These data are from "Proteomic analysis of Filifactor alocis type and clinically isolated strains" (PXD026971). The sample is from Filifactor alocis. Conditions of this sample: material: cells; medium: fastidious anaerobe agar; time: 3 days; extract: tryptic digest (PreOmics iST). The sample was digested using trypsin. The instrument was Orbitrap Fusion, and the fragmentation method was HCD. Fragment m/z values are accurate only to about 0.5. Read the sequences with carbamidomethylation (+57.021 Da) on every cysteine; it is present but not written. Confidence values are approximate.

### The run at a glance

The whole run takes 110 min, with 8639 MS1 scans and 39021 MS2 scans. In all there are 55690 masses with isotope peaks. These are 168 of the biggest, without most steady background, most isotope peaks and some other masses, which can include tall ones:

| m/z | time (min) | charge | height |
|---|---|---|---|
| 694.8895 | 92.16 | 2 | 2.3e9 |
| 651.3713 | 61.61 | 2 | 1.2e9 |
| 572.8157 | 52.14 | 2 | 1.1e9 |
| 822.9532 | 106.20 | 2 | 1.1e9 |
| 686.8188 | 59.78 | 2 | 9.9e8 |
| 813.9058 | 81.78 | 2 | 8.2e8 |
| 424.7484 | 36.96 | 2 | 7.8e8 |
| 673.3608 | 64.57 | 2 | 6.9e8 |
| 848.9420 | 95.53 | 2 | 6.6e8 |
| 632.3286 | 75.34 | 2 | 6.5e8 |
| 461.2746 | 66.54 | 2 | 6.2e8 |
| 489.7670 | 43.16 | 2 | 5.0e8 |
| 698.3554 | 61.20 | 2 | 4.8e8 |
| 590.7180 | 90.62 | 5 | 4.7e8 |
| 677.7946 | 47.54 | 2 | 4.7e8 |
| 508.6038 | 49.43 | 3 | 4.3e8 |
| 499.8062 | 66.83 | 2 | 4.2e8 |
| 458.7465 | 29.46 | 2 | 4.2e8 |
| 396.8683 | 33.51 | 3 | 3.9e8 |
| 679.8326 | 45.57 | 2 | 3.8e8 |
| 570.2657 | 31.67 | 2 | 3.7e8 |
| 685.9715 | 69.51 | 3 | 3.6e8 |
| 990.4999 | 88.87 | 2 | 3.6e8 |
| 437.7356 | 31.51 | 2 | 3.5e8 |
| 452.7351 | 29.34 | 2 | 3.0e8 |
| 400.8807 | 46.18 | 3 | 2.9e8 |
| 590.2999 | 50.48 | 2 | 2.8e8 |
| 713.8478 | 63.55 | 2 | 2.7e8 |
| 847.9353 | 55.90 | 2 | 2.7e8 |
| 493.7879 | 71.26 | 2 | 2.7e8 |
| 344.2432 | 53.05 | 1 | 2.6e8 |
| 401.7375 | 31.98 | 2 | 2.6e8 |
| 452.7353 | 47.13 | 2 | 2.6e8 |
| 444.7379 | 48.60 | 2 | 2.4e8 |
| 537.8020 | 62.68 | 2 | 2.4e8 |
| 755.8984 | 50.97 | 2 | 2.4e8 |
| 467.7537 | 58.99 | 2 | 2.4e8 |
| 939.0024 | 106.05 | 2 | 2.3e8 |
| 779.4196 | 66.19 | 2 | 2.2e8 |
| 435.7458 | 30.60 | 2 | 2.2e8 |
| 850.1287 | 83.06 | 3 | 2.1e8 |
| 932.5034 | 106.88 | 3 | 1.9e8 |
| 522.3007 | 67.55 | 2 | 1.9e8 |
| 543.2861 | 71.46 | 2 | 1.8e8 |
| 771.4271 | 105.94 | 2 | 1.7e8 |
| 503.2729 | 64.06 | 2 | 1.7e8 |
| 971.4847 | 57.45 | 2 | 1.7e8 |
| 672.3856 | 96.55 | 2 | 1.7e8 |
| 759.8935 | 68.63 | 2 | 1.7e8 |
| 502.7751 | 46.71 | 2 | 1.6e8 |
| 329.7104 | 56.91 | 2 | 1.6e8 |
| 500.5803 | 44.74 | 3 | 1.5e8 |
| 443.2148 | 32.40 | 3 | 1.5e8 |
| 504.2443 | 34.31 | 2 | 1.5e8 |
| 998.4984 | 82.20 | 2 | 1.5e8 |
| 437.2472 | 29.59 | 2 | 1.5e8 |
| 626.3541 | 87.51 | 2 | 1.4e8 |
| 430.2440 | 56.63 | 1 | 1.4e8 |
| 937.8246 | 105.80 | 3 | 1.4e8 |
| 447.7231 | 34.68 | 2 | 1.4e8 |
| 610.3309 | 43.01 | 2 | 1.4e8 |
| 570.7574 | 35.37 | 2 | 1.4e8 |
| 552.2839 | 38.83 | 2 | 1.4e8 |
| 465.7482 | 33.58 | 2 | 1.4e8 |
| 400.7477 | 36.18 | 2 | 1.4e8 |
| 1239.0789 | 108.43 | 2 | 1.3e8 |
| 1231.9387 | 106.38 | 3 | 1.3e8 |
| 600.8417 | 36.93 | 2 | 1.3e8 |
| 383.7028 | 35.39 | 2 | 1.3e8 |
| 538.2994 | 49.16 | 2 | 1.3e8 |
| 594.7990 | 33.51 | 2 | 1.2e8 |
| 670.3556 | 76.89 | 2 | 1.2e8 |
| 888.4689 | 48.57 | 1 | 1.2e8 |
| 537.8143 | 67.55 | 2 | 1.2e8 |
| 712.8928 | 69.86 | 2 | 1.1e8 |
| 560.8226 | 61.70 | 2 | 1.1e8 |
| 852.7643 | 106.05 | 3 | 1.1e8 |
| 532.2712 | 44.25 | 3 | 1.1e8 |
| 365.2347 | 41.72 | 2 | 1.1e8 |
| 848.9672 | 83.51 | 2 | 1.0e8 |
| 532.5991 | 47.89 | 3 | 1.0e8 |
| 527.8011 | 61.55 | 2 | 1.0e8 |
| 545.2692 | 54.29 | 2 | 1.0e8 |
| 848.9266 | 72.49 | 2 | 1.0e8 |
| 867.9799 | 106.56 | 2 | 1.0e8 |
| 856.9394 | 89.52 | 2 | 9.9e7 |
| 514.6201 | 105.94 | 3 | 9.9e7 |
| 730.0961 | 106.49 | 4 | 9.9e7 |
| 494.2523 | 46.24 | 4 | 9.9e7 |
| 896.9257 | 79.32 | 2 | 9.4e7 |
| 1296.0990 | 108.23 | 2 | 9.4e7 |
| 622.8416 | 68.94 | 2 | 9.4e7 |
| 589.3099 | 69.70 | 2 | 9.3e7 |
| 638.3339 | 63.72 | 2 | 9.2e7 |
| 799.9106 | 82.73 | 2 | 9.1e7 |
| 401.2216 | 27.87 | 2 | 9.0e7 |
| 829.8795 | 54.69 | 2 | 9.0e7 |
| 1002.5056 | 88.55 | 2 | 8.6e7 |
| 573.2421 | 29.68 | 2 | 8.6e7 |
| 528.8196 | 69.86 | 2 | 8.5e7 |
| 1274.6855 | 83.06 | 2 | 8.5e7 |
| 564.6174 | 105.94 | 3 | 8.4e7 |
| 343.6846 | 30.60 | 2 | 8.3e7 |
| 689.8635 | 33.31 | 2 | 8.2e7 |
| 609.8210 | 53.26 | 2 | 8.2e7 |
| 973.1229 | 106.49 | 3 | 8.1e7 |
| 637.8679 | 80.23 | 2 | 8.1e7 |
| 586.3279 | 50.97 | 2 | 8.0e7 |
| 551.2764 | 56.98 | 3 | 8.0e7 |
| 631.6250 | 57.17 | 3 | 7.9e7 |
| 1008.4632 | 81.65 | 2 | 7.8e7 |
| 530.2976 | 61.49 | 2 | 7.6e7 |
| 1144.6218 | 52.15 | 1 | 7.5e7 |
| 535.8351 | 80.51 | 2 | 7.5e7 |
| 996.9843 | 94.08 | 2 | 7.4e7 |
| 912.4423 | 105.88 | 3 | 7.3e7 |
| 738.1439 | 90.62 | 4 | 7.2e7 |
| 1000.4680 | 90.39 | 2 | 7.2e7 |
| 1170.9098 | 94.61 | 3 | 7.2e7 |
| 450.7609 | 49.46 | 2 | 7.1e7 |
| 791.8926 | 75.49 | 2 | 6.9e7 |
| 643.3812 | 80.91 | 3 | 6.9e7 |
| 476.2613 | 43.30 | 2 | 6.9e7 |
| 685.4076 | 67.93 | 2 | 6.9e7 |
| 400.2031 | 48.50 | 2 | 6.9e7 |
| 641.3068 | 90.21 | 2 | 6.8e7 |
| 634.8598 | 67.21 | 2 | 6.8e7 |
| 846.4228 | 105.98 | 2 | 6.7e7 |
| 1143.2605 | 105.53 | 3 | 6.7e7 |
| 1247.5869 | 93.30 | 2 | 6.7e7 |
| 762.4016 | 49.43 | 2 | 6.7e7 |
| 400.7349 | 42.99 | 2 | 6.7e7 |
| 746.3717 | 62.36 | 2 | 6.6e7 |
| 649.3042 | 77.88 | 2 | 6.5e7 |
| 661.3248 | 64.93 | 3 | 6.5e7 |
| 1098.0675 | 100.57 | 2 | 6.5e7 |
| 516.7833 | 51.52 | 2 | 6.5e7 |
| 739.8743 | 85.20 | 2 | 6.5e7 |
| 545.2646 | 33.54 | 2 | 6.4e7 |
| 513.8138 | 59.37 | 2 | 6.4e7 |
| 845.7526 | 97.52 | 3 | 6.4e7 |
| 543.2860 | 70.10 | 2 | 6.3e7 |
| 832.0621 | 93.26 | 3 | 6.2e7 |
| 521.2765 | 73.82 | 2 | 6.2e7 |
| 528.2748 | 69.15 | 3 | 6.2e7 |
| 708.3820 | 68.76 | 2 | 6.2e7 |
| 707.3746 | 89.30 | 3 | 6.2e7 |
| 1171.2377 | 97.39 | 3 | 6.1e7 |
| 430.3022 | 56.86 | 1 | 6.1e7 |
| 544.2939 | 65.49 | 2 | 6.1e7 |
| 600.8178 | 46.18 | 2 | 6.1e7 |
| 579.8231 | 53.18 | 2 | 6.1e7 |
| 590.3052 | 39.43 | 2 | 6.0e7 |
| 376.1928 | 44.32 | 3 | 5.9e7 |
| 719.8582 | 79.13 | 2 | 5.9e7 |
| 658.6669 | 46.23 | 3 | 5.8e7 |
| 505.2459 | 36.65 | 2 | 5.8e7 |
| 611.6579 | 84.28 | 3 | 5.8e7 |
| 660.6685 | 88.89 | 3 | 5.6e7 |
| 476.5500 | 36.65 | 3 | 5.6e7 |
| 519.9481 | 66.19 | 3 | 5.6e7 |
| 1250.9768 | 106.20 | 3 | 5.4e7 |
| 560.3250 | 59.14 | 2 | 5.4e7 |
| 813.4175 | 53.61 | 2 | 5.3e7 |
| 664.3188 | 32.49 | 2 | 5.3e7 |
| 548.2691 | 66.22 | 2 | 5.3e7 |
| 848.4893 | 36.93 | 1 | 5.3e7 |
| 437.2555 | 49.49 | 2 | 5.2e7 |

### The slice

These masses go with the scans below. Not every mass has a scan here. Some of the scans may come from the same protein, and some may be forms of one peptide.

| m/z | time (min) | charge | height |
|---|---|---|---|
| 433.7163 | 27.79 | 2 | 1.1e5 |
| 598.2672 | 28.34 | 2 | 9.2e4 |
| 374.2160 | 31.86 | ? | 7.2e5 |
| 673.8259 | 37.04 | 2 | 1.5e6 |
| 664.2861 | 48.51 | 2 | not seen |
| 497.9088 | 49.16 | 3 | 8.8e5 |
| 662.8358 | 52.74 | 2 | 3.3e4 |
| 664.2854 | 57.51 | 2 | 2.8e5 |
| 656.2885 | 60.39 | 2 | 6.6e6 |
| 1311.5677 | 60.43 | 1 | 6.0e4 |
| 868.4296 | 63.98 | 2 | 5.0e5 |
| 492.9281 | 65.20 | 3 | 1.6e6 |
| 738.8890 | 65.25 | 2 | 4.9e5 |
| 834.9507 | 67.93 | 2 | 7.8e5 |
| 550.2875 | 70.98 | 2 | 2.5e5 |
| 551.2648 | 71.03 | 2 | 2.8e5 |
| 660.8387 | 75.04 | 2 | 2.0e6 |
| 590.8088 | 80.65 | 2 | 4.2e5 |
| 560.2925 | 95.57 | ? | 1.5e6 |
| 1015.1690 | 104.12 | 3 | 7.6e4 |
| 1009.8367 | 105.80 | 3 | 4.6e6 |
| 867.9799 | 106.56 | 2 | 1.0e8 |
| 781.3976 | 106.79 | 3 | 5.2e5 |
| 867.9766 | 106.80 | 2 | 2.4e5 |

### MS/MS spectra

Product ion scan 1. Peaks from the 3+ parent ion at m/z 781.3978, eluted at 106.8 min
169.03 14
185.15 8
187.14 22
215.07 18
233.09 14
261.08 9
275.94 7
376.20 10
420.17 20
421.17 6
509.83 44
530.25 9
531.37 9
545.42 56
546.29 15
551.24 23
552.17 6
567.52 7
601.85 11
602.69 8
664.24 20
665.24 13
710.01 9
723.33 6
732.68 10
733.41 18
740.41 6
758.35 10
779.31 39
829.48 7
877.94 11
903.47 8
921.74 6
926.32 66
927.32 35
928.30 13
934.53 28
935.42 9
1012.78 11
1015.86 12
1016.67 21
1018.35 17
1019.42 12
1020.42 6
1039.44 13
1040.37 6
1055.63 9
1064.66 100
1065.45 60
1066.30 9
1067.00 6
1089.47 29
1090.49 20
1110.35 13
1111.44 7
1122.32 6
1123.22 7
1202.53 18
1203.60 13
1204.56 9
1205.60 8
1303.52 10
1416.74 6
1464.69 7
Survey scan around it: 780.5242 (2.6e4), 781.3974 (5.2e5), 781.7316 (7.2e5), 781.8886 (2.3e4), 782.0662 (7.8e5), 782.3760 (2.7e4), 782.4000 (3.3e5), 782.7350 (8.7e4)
Rank 1: VDPYLRPLYDALFDIMGSEK (prob. 99%)
Explained peaks: 420.17 = y4, 551.24 = y5, 664.24 = y6, 779.31 = y7, 926.32 = y8, 1039.44 = y9, 1110.35 = y10, 877.94 = y15 2+, 934.53 = y16 2+, 1015.86 = y17 2+, 1064.66 = y18 2+, 710.01 = y18 3+, 1122.32 = y19 2+, 215.07 = b2, 1303.52 = b11, 1416.74 = b12, 1055.63 = y18-H2O 2+, 187.14 = a2, 1089.47 = b19-H2O 2+ or a9, 552.17 = y5 13C, 927.32 = y8 13C, 1040.37 = y9 13C, 1111.44 = y10 13C

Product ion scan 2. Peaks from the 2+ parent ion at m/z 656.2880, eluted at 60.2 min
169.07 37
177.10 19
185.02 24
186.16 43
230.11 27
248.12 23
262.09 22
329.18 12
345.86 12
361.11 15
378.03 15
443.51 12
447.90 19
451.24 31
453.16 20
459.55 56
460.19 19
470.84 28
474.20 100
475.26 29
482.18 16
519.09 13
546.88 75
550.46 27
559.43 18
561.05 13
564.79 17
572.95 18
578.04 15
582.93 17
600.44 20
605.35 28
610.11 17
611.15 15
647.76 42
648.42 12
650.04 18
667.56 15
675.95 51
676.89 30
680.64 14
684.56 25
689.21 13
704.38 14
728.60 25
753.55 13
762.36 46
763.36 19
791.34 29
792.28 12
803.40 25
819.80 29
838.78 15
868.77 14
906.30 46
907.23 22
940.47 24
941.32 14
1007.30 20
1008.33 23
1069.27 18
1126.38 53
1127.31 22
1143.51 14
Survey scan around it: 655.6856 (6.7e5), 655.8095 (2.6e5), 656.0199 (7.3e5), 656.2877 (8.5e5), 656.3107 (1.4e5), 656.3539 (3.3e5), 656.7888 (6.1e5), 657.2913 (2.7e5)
Rank 1: GQGYDWMPETK (prob. 99%)
Explained peaks: 248.12 = y2, 474.20 = y4, 605.35 = y5, 791.34 = y6, 906.30 = y7, 1069.27 = y8, 1126.38 = y9, 186.16 = b2, 230.11 = y2-H2O, 169.07 = b2-NH3, 689.21 = b6-H2O, 475.26 = y4 13C, 792.28 = y6 13C, 907.23 = y7 13C, 1127.31 = y9 13C

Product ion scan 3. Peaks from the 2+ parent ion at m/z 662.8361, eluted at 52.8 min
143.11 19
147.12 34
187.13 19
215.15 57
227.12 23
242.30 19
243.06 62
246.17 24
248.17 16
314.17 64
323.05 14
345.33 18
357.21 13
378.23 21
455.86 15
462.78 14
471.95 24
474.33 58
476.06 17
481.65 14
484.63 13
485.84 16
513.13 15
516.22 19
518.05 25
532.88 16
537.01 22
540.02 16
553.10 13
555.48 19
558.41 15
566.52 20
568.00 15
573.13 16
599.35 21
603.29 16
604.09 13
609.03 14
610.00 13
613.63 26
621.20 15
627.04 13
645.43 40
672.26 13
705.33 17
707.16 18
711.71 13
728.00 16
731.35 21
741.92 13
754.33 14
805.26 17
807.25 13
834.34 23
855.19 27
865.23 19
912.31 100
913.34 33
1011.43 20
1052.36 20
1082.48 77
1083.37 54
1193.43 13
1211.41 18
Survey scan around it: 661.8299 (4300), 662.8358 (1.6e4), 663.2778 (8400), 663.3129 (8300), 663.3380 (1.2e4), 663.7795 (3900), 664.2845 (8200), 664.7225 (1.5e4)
Rank 1: IEAVGTDSELYK (prob. 95%)
Explained peaks: 147.12 = y1, 754.33 = y6, 855.19 = y7, 912.31 = y8, 1011.43 = y9, 1082.48 = y10, 1211.41 = y11, 243.06 = b2, 314.17 = b3, 621.20 = y5-H2O, 553.10 = b6-H2O, 215.15 = a2, 913.34 = y8 13C, 1083.37 = y10 13C

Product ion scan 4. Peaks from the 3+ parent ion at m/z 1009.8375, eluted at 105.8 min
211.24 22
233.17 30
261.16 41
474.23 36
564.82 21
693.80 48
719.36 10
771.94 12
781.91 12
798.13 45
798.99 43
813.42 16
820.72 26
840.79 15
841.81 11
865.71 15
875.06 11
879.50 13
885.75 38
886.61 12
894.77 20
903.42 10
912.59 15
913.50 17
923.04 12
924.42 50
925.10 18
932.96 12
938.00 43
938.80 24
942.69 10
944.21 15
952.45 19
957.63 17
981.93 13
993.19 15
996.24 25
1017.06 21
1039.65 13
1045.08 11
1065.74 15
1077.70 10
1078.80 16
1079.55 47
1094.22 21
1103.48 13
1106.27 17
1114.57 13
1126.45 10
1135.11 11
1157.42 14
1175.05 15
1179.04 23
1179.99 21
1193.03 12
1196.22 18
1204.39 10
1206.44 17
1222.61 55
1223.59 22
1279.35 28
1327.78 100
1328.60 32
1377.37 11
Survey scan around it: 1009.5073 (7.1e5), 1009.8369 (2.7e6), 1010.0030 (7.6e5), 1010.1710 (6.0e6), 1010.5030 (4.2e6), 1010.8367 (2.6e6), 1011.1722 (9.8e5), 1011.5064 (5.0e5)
Rank 1: LFLPLSSLGDAFGLERGQGYDWMPETK (prob. 90%)
Explained peaks: 474.23 = y4, 1126.45 = y9, 957.63 = y16 2+, 993.19 = y17 2+, 1179.04 = y21 2+, 1222.61 = y22 2+, 1279.35 = y23 2+, 1327.78 = y24 2+, 885.75 = y24 3+, 261.16 = b2, 1114.57 = b11, 875.06 = y15-H2O 2+, 771.94 = b15-H2O 2+, 942.69 = b18-H2O 2+, 233.17 = a2

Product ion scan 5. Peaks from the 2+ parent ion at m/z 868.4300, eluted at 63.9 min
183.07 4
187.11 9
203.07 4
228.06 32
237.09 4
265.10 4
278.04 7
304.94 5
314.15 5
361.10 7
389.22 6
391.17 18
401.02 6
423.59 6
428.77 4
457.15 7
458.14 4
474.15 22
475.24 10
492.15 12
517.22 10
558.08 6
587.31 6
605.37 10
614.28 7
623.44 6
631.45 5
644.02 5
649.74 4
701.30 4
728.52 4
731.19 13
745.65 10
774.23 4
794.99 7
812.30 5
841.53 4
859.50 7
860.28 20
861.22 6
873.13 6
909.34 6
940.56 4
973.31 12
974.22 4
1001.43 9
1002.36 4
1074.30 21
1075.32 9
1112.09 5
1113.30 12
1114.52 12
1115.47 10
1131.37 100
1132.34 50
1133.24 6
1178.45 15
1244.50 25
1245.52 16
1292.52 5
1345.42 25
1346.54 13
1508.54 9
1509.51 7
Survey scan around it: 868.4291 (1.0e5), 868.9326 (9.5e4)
Rank 1: INYTIGTIEENSPER (prob. 99%)
Explained peaks: 401.02 = y3, 731.19 = y6, 860.28 = y7, 973.31 = y8, 1074.30 = y9, 1131.37 = y10, 1244.50 = y11, 1345.42 = y12, 1508.54 = y13, 228.06 = b2, 391.17 = b3, 492.15 = b4, 605.37 = b5, 474.15 = b4-H2O, 587.31 = b5-H2O, 861.22 = y7 13C, 974.22 = y8 13C, 1075.32 = y9 13C, 1132.34 = y10 13C, 1245.52 = y11 13C, 1346.54 = y12 13C, 1509.51 = y13 13C

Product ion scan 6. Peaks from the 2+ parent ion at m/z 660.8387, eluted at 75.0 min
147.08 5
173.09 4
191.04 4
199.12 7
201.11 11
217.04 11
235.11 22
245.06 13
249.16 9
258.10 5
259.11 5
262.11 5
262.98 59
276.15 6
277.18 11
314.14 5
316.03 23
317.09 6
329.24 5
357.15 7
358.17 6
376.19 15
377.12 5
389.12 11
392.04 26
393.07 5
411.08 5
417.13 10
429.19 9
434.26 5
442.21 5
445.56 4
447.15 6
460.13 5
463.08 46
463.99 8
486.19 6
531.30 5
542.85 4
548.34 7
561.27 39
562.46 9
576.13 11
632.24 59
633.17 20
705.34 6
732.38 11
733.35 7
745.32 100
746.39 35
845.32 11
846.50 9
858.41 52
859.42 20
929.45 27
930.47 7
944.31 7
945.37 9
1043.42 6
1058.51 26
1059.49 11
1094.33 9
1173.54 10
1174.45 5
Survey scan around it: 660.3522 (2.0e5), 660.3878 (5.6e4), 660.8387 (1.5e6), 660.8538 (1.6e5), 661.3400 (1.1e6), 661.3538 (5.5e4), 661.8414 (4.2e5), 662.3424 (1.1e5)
Rank 1: FDEAILAGDLEK (prob. 99%)
Explained peaks: 147.08 = y1, 276.15 = y2, 389.12 = y3, 561.27 = y5, 632.24 = y6, 745.32 = y7, 858.41 = y8, 929.45 = y9, 1058.51 = y10, 1173.54 = y11, 262.98 = b2, 392.04 = b3, 463.08 = b4, 576.13 = b5, 1174.45 = b11, 258.10 = y2-H2O, 486.19 = y4-H2O, 245.06 = b2-H2O, 235.11 = a2, 548.34 = a5, 393.07 = b3 13C, 463.99 = b4 13C, 562.46 = y5 13C, 633.17 = y6 13C, 746.39 = y7 13C, 859.42 = y8 13C, 930.47 = y9 13C, 1059.49 = y10 13C

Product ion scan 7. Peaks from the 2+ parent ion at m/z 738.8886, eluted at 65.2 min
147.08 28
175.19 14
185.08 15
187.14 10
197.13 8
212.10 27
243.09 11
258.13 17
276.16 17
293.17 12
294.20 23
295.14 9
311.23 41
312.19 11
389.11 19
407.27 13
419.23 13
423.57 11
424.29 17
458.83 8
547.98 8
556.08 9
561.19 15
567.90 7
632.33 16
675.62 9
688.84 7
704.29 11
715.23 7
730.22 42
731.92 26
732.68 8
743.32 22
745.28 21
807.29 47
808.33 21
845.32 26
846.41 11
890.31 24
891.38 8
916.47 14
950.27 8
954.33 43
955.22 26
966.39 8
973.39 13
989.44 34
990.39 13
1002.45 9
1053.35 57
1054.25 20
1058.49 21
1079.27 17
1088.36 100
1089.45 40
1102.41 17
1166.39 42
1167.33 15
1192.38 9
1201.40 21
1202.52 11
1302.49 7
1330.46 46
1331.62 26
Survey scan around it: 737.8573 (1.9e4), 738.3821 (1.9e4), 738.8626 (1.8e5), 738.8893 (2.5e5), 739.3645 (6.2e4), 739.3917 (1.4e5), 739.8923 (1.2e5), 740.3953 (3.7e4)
Against scan 6, the neutral mass is about 156.10 Da heavier. Shared peaks include scan 6's y1, y3, y5, y6, y7 and y10. Shifted by that mass: that scan's b2 to 419.23 (b3 here), b3 to 547.98 (b4 here), b11 to 1330.46 (b12 here).
Rank 1: RFDEAILAGDLEK (prob. 99%)
Explained peaks: 147.08 = y1, 389.11 = y3, 561.19 = y5, 632.33 = y6, 745.28 = y7, 1058.49 = y10, 419.23 = b3, 547.98 = b4, 845.32 = b7, 916.47 = b8, 458.83 = b8 2+, 973.39 = b9, 1088.36 = b10, 1201.40 = b11, 1330.46 = b12, 715.23 = b6-NH3, 704.29 = a6, 276.16 = y2 or a2, 730.22 = prec-H2O 2+, 846.41 = b7 13C, 1089.45 = b10 13C, 1202.52 = b11 13C, 1331.62 = b12 13C

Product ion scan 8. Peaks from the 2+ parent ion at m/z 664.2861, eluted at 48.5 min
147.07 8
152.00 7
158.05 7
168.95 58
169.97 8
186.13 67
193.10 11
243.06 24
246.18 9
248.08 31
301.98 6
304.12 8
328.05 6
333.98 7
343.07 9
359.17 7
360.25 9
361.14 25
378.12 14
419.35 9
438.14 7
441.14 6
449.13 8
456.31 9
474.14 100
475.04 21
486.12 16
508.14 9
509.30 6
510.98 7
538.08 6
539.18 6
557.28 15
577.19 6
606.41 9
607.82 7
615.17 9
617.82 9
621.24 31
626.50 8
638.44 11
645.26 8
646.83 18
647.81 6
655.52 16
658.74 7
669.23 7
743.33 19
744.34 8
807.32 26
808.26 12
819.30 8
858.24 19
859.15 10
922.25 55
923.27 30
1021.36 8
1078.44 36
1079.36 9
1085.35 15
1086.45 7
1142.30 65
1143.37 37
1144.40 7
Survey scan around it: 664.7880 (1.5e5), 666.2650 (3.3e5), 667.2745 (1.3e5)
Against scan 2, the neutral mass is about 16.00 Da heavier. Recurring here: scan 2's b2, y2 and y4. Shifted by that mass: that scan's y5 to 621.24, y6 to 807.32, y7 to 922.25, y8 to 1085.35, y9 to 1142.30.
Rank 1: GQGYDWM[Oxidation]PETK (prob. 99%)
Explained peaks: 147.07 = y1, 248.08 = y2, 474.14 = y4, 621.24 = y5, 807.32 = y6, 922.25 = y7, 1085.35 = y8, 1142.30 = y9, 186.13 = b2, 243.06 = b3, 359.17 = y3-H2O, 168.95 = b2-NH3, 158.05 = a2, 378.12 = a4, 655.52 = prec-H2O 2+, 475.04 = y4 13C, 808.26 = y6 13C, 923.27 = y7 13C, 1086.45 = y8 13C, 1143.37 = y9 13C

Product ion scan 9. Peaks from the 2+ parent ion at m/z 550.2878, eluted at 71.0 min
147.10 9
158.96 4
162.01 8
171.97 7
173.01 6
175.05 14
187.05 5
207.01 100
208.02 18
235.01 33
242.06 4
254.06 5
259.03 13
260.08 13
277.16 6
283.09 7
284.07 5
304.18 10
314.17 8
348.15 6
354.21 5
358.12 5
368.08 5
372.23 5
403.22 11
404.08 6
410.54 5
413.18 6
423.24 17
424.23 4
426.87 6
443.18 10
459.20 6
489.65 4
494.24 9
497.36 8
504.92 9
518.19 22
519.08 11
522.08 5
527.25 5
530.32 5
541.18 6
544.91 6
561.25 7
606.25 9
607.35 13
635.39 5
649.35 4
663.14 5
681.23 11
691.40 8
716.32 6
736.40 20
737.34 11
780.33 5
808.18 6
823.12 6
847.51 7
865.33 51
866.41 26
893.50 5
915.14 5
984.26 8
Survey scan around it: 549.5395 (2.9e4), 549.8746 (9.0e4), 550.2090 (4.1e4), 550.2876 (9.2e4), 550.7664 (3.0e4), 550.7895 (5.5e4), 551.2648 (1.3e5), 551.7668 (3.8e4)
Rank 1: SFEELAYLK (prob. 99%)
Explained peaks: 147.10 = y1, 260.08 = y2, 423.24 = y3, 494.24 = y4, 607.35 = y5, 304.18 = y5 2+, 736.40 = y6, 865.33 = y7, 235.01 = b2, 606.25 = b5, 242.06 = y2-H2O, 847.51 = y7-H2O, 207.01 = a2, 424.23 = y3 13C, 737.34 = y6 13C, 866.41 = y7 13C

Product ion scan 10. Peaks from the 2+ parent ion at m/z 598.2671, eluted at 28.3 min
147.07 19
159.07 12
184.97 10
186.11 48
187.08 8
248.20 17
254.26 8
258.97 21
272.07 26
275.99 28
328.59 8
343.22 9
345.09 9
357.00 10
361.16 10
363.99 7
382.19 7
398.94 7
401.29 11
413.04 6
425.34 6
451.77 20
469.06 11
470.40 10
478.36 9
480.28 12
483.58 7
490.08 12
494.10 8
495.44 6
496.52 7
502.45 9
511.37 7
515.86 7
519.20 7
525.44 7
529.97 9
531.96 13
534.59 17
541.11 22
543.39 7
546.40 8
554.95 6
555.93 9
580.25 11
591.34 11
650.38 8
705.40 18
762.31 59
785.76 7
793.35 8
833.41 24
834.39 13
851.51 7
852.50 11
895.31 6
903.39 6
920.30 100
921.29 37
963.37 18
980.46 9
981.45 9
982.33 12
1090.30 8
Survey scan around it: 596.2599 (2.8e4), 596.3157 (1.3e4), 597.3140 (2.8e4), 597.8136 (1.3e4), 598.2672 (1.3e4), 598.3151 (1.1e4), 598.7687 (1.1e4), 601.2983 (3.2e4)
Rank 1: DCSAGNTELTK (prob. 99%)
Explained peaks: 147.07 = y1, 248.20 = y2, 361.16 = y3, 490.08 = y4, 591.34 = y5, 705.40 = y6, 762.31 = y7, 833.41 = y8, 920.30 = y9, 275.99 = b2, 343.22 = y3-H2O, 903.39 = y9-NH3, 345.09 = b3-H2O, 834.39 = y8 13C, 921.29 = y9 13C

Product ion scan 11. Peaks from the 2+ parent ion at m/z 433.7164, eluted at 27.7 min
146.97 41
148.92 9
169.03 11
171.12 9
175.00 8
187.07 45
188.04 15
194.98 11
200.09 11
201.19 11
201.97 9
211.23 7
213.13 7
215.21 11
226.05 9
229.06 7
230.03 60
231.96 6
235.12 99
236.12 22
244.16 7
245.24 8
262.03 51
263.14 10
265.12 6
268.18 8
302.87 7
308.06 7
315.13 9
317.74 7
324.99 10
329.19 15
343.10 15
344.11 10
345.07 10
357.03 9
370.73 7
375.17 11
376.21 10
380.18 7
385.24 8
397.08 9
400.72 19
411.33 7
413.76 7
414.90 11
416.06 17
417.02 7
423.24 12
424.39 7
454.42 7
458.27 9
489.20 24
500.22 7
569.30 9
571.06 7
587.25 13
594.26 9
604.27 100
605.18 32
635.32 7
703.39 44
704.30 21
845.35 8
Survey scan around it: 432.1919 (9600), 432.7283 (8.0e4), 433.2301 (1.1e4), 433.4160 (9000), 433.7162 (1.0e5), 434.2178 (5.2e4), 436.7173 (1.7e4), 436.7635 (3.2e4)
Rank 1: YVDNIDK (prob. 99%)
Explained peaks: 146.97 = y1, 262.03 = y2, 375.17 = y3, 489.20 = y4, 604.27 = y5, 703.39 = y6, 244.16 = y2-H2O, 235.12 = a2, 587.25 = b5-H2O or y5-NH3, 704.30 = y6 13C

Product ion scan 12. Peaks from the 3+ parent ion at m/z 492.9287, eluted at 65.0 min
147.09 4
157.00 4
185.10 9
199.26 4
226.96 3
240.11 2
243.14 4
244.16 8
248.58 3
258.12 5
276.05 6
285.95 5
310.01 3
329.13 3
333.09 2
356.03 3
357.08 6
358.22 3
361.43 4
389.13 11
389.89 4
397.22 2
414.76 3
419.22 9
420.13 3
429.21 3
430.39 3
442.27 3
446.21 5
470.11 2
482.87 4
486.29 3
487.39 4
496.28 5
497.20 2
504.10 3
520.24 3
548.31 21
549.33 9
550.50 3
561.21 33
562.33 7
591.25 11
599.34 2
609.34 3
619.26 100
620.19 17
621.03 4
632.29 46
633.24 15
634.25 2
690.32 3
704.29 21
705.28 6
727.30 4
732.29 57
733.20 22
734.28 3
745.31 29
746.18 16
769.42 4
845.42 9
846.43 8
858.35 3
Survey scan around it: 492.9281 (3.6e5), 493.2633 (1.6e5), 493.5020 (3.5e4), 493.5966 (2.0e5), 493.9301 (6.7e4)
The same neutral mass as scan 7, in a different charge state and at about the same time. Shared peaks include scan 7's b3, b4, b7, y1, y3, y5, y6 and y7.
Rank 1: RFDEAILAGDLEK (prob. 99%)
Explained peaks: 147.09 = y1, 276.05 = y2, 389.13 = y3, 561.21 = y5, 632.29 = y6, 745.31 = y7, 858.35 = y8, 419.22 = b3, 548.31 = b4, 619.26 = b5, 732.29 = b6, 845.42 = b7, 258.12 = y2-H2O, 591.25 = a5, 704.29 = a6, 420.13 = b3 13C, 549.33 = b4 13C, 562.33 = y5 13C, 620.19 = b5 13C, 633.24 = y6 13C, 733.20 = b6 13C, 746.18 = y7 13C

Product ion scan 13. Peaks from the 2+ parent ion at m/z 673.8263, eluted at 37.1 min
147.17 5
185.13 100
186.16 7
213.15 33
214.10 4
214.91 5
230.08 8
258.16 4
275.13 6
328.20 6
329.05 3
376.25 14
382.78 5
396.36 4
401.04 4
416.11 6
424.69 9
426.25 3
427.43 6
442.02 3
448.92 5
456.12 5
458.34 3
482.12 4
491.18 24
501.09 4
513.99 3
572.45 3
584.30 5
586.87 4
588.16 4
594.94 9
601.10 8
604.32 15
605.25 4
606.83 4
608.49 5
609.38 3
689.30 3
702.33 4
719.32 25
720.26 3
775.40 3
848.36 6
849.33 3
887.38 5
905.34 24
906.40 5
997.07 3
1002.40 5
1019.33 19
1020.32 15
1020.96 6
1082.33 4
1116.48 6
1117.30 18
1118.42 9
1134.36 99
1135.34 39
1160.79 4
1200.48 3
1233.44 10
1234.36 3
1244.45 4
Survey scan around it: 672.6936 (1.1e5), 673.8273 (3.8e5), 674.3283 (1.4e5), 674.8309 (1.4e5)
Rank 1: LVDNGEDIDTQK (prob. 99%)
Explained peaks: 147.17 = y1, 275.13 = y2, 376.25 = y3, 491.18 = y4, 604.32 = y5, 719.32 = y6, 848.36 = y7, 424.69 = y7 2+, 905.34 = y8, 1019.33 = y9, 1134.36 = y10, 1233.44 = y11, 213.15 = b2, 328.20 = b3, 1200.48 = b11, 258.16 = y2-NH3, 702.33 = y6-NH3, 887.38 = y8-H2O, 1002.40 = y9-NH3, 1116.48 = y10-H2O, 482.12 = b5-NH3, 185.13 = a2, 605.25 = y5 13C, 720.26 = y6 13C, 849.33 = y7 13C, 906.40 = y8 13C, 1020.32 = y9 13C, 1135.34 = y10 13C, 1234.36 = y11 13C

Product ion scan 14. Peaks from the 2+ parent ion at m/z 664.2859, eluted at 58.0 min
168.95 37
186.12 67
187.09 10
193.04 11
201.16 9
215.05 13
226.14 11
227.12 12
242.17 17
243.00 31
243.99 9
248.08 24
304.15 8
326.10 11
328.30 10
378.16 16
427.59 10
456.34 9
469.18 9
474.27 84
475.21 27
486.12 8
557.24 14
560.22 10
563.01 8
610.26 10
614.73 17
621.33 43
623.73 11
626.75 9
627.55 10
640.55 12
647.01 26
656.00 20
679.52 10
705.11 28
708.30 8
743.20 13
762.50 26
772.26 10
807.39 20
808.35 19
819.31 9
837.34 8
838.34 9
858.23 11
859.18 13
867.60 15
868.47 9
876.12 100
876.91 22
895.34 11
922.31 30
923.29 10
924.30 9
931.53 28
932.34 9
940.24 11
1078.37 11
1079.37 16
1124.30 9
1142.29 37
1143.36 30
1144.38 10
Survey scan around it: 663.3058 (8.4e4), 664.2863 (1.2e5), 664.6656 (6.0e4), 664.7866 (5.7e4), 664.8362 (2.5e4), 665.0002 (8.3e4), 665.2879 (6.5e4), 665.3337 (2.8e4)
The same precursor as scan 8, but 9 min later. Recurring here: that scan's b2, b3, y2, y4, y5, y6, y7 and y9.
Rank 1: GQGYDWM[Oxidation]PETK (prob. 99%)
Explained peaks: 248.08 = y2, 474.27 = y4, 621.33 = y5, 807.39 = y6, 922.31 = y7, 1142.29 = y9, 186.12 = b2, 243.00 = b3, 168.95 = b2-NH3, 226.14 = b3-NH3, 837.34 = b7-NH3, 215.05 = a3, 378.16 = a4, 475.21 = y4 13C, 923.29 = y7 13C, 1143.36 = y9 13C

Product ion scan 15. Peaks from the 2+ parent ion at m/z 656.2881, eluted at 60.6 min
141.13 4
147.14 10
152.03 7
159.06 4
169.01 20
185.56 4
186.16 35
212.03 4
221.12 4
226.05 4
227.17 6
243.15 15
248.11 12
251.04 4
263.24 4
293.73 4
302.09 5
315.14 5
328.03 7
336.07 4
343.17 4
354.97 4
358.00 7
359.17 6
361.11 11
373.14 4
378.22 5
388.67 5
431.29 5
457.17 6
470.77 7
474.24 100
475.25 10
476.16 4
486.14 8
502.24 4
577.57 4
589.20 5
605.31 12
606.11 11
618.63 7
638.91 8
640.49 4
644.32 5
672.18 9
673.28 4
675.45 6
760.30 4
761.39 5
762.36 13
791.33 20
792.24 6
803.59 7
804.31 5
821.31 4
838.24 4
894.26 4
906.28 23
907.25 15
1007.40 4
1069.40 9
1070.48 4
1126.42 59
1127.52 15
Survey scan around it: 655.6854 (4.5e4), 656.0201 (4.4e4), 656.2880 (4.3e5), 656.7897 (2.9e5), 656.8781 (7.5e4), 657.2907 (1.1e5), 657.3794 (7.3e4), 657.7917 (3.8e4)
The same precursor as scan 2 and at about the same time. The peaks in common include scan 2's b2, y2, y4, y5, y6, y7, y8 and y9.
Rank 1: GQGYDWMPETK (prob. 99%)
Explained peaks: 147.14 = y1, 248.11 = y2, 474.24 = y4, 605.31 = y5, 791.33 = y6, 906.28 = y7, 1069.40 = y8, 1126.42 = y9, 186.16 = b2, 243.15 = b3, 838.24 = b7, 457.17 = y4-NH3, 169.01 = b2-NH3, 226.05 = b3-NH3, 821.31 = b7-NH3, 378.22 = a4, 159.06 = immonium W, 475.25 = y4 13C, 792.24 = y6 13C, 907.25 = y7 13C, 1070.48 = y8 13C, 1127.52 = y9 13C

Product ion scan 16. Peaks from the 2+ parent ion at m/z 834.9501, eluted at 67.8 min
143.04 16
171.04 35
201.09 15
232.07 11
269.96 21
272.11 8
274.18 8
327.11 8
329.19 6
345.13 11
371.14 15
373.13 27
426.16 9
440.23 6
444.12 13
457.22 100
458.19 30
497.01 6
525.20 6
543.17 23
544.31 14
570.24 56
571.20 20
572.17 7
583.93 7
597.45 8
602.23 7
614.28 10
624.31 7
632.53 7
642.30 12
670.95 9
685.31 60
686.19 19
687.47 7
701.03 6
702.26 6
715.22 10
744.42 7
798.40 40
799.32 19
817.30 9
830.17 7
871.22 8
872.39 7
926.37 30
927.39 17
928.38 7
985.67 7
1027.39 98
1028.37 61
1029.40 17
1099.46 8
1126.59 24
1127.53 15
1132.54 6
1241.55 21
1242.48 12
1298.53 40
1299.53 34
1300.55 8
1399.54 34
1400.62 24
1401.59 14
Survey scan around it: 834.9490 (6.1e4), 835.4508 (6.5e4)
Rank 1: AVVTGDVTQIDLPQGR (prob. 99%)
Explained peaks: 232.07 = y2, 457.22 = y4, 570.24 = y5, 685.31 = y6, 798.40 = y7, 926.37 = y8, 1027.39 = y9, 1126.59 = y10, 1241.55 = y11, 1298.53 = y12, 1399.54 = y13, 171.04 = b2, 269.96 = b3, 371.14 = b4, 543.17 = b6, 642.30 = b7, 871.22 = b9, 1099.46 = b11, 440.23 = y4-NH3, 525.20 = b6-H2O, 624.31 = b7-H2O, 143.04 = a2, 614.28 = a7, 458.19 = y4 13C, 571.20 = y5 13C, 686.19 = y6 13C, 799.32 = y7 13C, 927.39 = y8 13C, 1028.37 = y9 13C, 1127.53 = y10 13C, 1242.48 = y11 13C, 1299.53 = y12 13C, 1400.62 = y13 13C

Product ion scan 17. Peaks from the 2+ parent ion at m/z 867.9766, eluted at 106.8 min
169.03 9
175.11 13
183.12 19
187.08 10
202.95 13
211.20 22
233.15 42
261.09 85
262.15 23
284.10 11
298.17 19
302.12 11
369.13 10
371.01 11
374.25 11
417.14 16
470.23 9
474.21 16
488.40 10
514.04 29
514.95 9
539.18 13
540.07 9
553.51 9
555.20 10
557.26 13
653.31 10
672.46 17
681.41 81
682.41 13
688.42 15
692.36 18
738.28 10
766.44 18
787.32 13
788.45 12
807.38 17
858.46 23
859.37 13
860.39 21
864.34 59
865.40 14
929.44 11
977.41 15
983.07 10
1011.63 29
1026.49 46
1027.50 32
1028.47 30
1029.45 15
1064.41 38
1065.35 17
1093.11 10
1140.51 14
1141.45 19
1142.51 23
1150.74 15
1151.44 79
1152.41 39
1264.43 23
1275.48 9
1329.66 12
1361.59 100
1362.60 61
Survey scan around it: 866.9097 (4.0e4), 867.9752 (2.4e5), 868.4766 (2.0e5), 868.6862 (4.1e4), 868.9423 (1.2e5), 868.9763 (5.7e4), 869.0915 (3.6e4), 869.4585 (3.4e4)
Rank 1: LFLPLSSLGDAFGLER (prob. 99%)
Explained peaks: 175.11 = y1, 417.14 = y3, 474.21 = y4, 692.36 = y6, 807.38 = y7, 864.34 = y8, 977.41 = y9, 1064.41 = y10, 1151.44 = y11, 1264.43 = y12, 1361.59 = y13, 681.41 = y13 2+, 261.09 = b2, 374.25 = b3, 653.31 = b6-H2O, 233.15 = a2, 865.40 = y8 13C, 1065.35 = y10 13C, 1152.41 = y11 13C, 1362.60 = y13 13C

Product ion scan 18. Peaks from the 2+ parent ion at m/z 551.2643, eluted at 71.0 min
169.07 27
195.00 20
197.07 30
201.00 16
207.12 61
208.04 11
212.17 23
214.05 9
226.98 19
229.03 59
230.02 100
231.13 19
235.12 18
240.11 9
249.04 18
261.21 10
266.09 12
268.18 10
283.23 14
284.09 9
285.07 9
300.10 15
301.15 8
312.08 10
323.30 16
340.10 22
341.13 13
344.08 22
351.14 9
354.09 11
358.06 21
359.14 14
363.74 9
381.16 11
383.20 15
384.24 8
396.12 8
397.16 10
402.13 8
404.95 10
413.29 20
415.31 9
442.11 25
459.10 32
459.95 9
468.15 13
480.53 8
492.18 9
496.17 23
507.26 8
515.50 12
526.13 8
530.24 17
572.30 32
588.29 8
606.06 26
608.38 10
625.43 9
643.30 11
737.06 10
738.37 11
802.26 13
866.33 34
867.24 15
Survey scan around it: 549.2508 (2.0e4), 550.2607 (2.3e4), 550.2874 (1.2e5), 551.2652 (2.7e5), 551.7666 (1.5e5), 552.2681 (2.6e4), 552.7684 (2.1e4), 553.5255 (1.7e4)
Rank 1: unidentified

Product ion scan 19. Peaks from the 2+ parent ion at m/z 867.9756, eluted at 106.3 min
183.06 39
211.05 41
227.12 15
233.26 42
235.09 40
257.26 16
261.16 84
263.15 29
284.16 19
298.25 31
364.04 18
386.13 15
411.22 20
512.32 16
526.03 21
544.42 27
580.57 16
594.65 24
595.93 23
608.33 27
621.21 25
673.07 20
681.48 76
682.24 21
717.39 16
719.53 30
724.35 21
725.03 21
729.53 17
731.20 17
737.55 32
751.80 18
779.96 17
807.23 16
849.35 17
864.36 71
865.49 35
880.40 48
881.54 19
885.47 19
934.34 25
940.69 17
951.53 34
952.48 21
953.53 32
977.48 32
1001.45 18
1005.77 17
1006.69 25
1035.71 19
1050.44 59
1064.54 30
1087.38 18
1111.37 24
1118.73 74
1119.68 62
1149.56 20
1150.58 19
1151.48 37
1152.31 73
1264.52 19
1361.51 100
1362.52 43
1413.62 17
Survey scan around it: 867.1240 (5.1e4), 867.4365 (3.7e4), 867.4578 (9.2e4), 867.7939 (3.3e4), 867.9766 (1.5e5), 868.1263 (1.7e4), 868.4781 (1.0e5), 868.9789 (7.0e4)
Same precursor as scan 17 and at about the same time. Shared peaks include scan 17's y7, y8, y9, y10, y11, y12, y13 and y13 2+.
Rank 1: LFLPLSSLGDAFGLER (prob. 99%)
Explained peaks: 621.21 = y5, 807.23 = y7, 864.36 = y8, 977.48 = y9, 1064.54 = y10, 1151.48 = y11, 1264.52 = y12, 1361.51 = y13, 681.48 = y13 2+, 261.16 = b2, 233.26 = a2, 865.49 = y8 13C, 1362.52 = y13 13C

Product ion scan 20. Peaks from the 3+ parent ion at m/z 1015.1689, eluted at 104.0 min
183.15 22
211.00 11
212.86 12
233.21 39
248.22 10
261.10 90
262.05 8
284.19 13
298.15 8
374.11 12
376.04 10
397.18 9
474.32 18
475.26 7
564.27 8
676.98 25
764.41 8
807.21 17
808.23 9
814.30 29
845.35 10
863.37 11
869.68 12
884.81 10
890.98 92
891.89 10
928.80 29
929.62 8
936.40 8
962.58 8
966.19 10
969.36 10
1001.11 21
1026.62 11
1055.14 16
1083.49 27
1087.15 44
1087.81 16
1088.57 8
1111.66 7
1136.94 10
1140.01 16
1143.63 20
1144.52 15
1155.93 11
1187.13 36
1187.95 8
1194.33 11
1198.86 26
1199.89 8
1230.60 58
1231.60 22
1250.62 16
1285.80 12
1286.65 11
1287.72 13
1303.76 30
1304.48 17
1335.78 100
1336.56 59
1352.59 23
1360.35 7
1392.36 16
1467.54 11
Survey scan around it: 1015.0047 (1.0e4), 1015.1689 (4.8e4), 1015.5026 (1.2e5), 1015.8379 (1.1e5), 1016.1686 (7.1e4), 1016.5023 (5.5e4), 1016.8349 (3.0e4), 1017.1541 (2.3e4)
Relative to scan 4, this peptide measures about 15.99 Da heavier. Shared peaks include scan 4's b2 and y4. Shifted by that mass, divided by the ion's charge: that scan's y17 2+ to 1001.11, y21 2+ to 1187.13, y22 2+ to 1230.60, y24 2+ to 1335.78, y24 3+ to 890.98.
Rank 1: LFLPLSSLGDAFGLERGQGYDWM[Oxidation]PETK (prob. 99%)
Explained peaks: 248.22 = y2, 474.32 = y4, 863.37 = y14 2+, 1001.11 = y17 2+, 1087.15 = y19 2+, 1143.63 = y20 2+, 1187.13 = y21 2+, 1230.60 = y22 2+, 1335.78 = y24 2+, 890.98 = y24 3+, 1392.36 = y25 2+, 261.10 = b2, 374.11 = b3, 1285.80 = b23 2+, 233.21 = a2, 807.21 = y6 or y13 2+, 928.80 = y25 3+ or b9, 475.26 = y4 13C

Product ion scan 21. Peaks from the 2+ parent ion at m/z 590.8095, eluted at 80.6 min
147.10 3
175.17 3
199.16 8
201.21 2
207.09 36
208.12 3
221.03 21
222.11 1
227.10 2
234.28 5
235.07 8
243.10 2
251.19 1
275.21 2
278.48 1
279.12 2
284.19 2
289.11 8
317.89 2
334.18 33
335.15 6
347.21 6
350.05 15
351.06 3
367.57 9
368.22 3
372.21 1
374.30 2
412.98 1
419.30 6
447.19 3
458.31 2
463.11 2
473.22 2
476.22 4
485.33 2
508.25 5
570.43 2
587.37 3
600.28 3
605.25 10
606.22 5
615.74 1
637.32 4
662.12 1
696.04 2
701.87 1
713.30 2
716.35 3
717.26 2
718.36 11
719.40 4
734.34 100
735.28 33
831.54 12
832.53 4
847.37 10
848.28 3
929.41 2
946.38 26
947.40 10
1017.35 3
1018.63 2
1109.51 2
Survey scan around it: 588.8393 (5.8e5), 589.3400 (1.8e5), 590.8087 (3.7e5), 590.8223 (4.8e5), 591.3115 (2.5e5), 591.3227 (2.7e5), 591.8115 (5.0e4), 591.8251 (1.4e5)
Rank 1: AYN[Deamidated]LLEELSK (prob. 99%)
Explained peaks: 147.10 = y1, 347.21 = y3, 476.22 = y4, 605.25 = y5, 718.36 = y6, 831.54 = y7, 946.38 = y8, 1109.51 = y9, 235.07 = b2, 350.05 = b3, 463.11 = b4, 587.37 = y5-H2O, 1017.35 = b9-NH3, 207.09 = a2, 351.06 = b3 13C, 606.22 = y5 13C, 719.40 = y6 13C, 832.53 = y7 13C

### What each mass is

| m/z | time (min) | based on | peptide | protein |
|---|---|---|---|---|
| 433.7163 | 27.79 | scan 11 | YVDNIDK | PhoH-like protein (D6GPS0) |
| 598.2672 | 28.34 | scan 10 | DCSAGNTELTK | hydE |
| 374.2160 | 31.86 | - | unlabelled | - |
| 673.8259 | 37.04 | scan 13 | LVDNGEDIDTQK | PhoH-like protein (D6GPS0) |
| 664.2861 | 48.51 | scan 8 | GQGYDWM[Oxidation]PETK | Copper amine oxidase domain protein (D6GTV7) |
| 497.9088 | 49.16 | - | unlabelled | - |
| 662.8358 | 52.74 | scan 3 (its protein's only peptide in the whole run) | IEAVGTDSELYK | ABC transporter, ATP-binding protein (D6GU02) (rests on one peptide) |
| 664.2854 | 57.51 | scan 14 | GQGYDWM[Oxidation]PETK | Copper amine oxidase domain protein (D6GTV7) |
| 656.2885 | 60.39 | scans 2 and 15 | GQGYDWMPETK | Copper amine oxidase domain protein (D6GTV7) |
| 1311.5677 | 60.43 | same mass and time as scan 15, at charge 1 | GQGYDWMPETK | Copper amine oxidase domain protein (D6GTV7) |
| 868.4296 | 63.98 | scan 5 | INYTIGTIEENSPER | PhoH-like protein (D6GPS0) |
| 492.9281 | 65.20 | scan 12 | RFDEAILAGDLEK | rpsT |
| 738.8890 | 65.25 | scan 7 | RFDEAILAGDLEK | rpsT |
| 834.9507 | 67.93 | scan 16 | AVVTGDVTQIDLPQGR | PhoH-like protein (D6GPS0) |
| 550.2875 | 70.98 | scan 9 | SFEELAYLK | hydE |
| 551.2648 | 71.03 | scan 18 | unlabelled | - |
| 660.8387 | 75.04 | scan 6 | FDEAILAGDLEK | rpsT |
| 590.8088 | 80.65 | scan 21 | AYN[Deamidated]LLEELSK | PhoH-like protein (D6GPS0) |
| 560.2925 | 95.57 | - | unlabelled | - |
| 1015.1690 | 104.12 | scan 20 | LFLPLSSLGDAFGLERGQGYDWM[Oxidation]PETK | Copper amine oxidase domain protein (D6GTV7) |
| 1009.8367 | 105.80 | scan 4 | LFLPLSSLGDAFGLERGQGYDWMPETK | Copper amine oxidase domain protein (D6GTV7) |
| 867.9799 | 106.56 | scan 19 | LFLPLSSLGDAFGLER | Copper amine oxidase domain protein (D6GTV7) |
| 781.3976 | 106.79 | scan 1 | VDPYLRPLYDALFDIMGSEK | PhoH-like protein (D6GPS0) |
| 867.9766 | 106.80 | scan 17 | LFLPLSSLGDAFGLER | Copper amine oxidase domain protein (D6GTV7) |

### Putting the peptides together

- Scans 1, 5, 11, 13, 16 and 21: 6 peptides of PhoH-like protein (HMPREF0389_00693, D6GPS0). These scans cover residues 58-94, 122-128, 186-205 and 259-274 of its 333 residues.
- Scans 2, 4, 8, 14, 15, 17, 19 and 20: 3 peptides of Copper amine oxidase domain protein (HMPREF0389_01546, D6GTV7). These scans cover residues 635-661 of its 667 residues.
- Scans 6, 7 and 12: 2 peptides of Small ribosomal subunit protein bS20 (rpsT, D6GR21). These scans cover residues 37-49 of its 90 residues.
- Scans 9 and 10: 2 peptides of Iron-only hydrogenase maturation rSAM protein HydE (hydE, D6GSP9). These scans cover residues 138-146 and 237-247 of its 331 residues.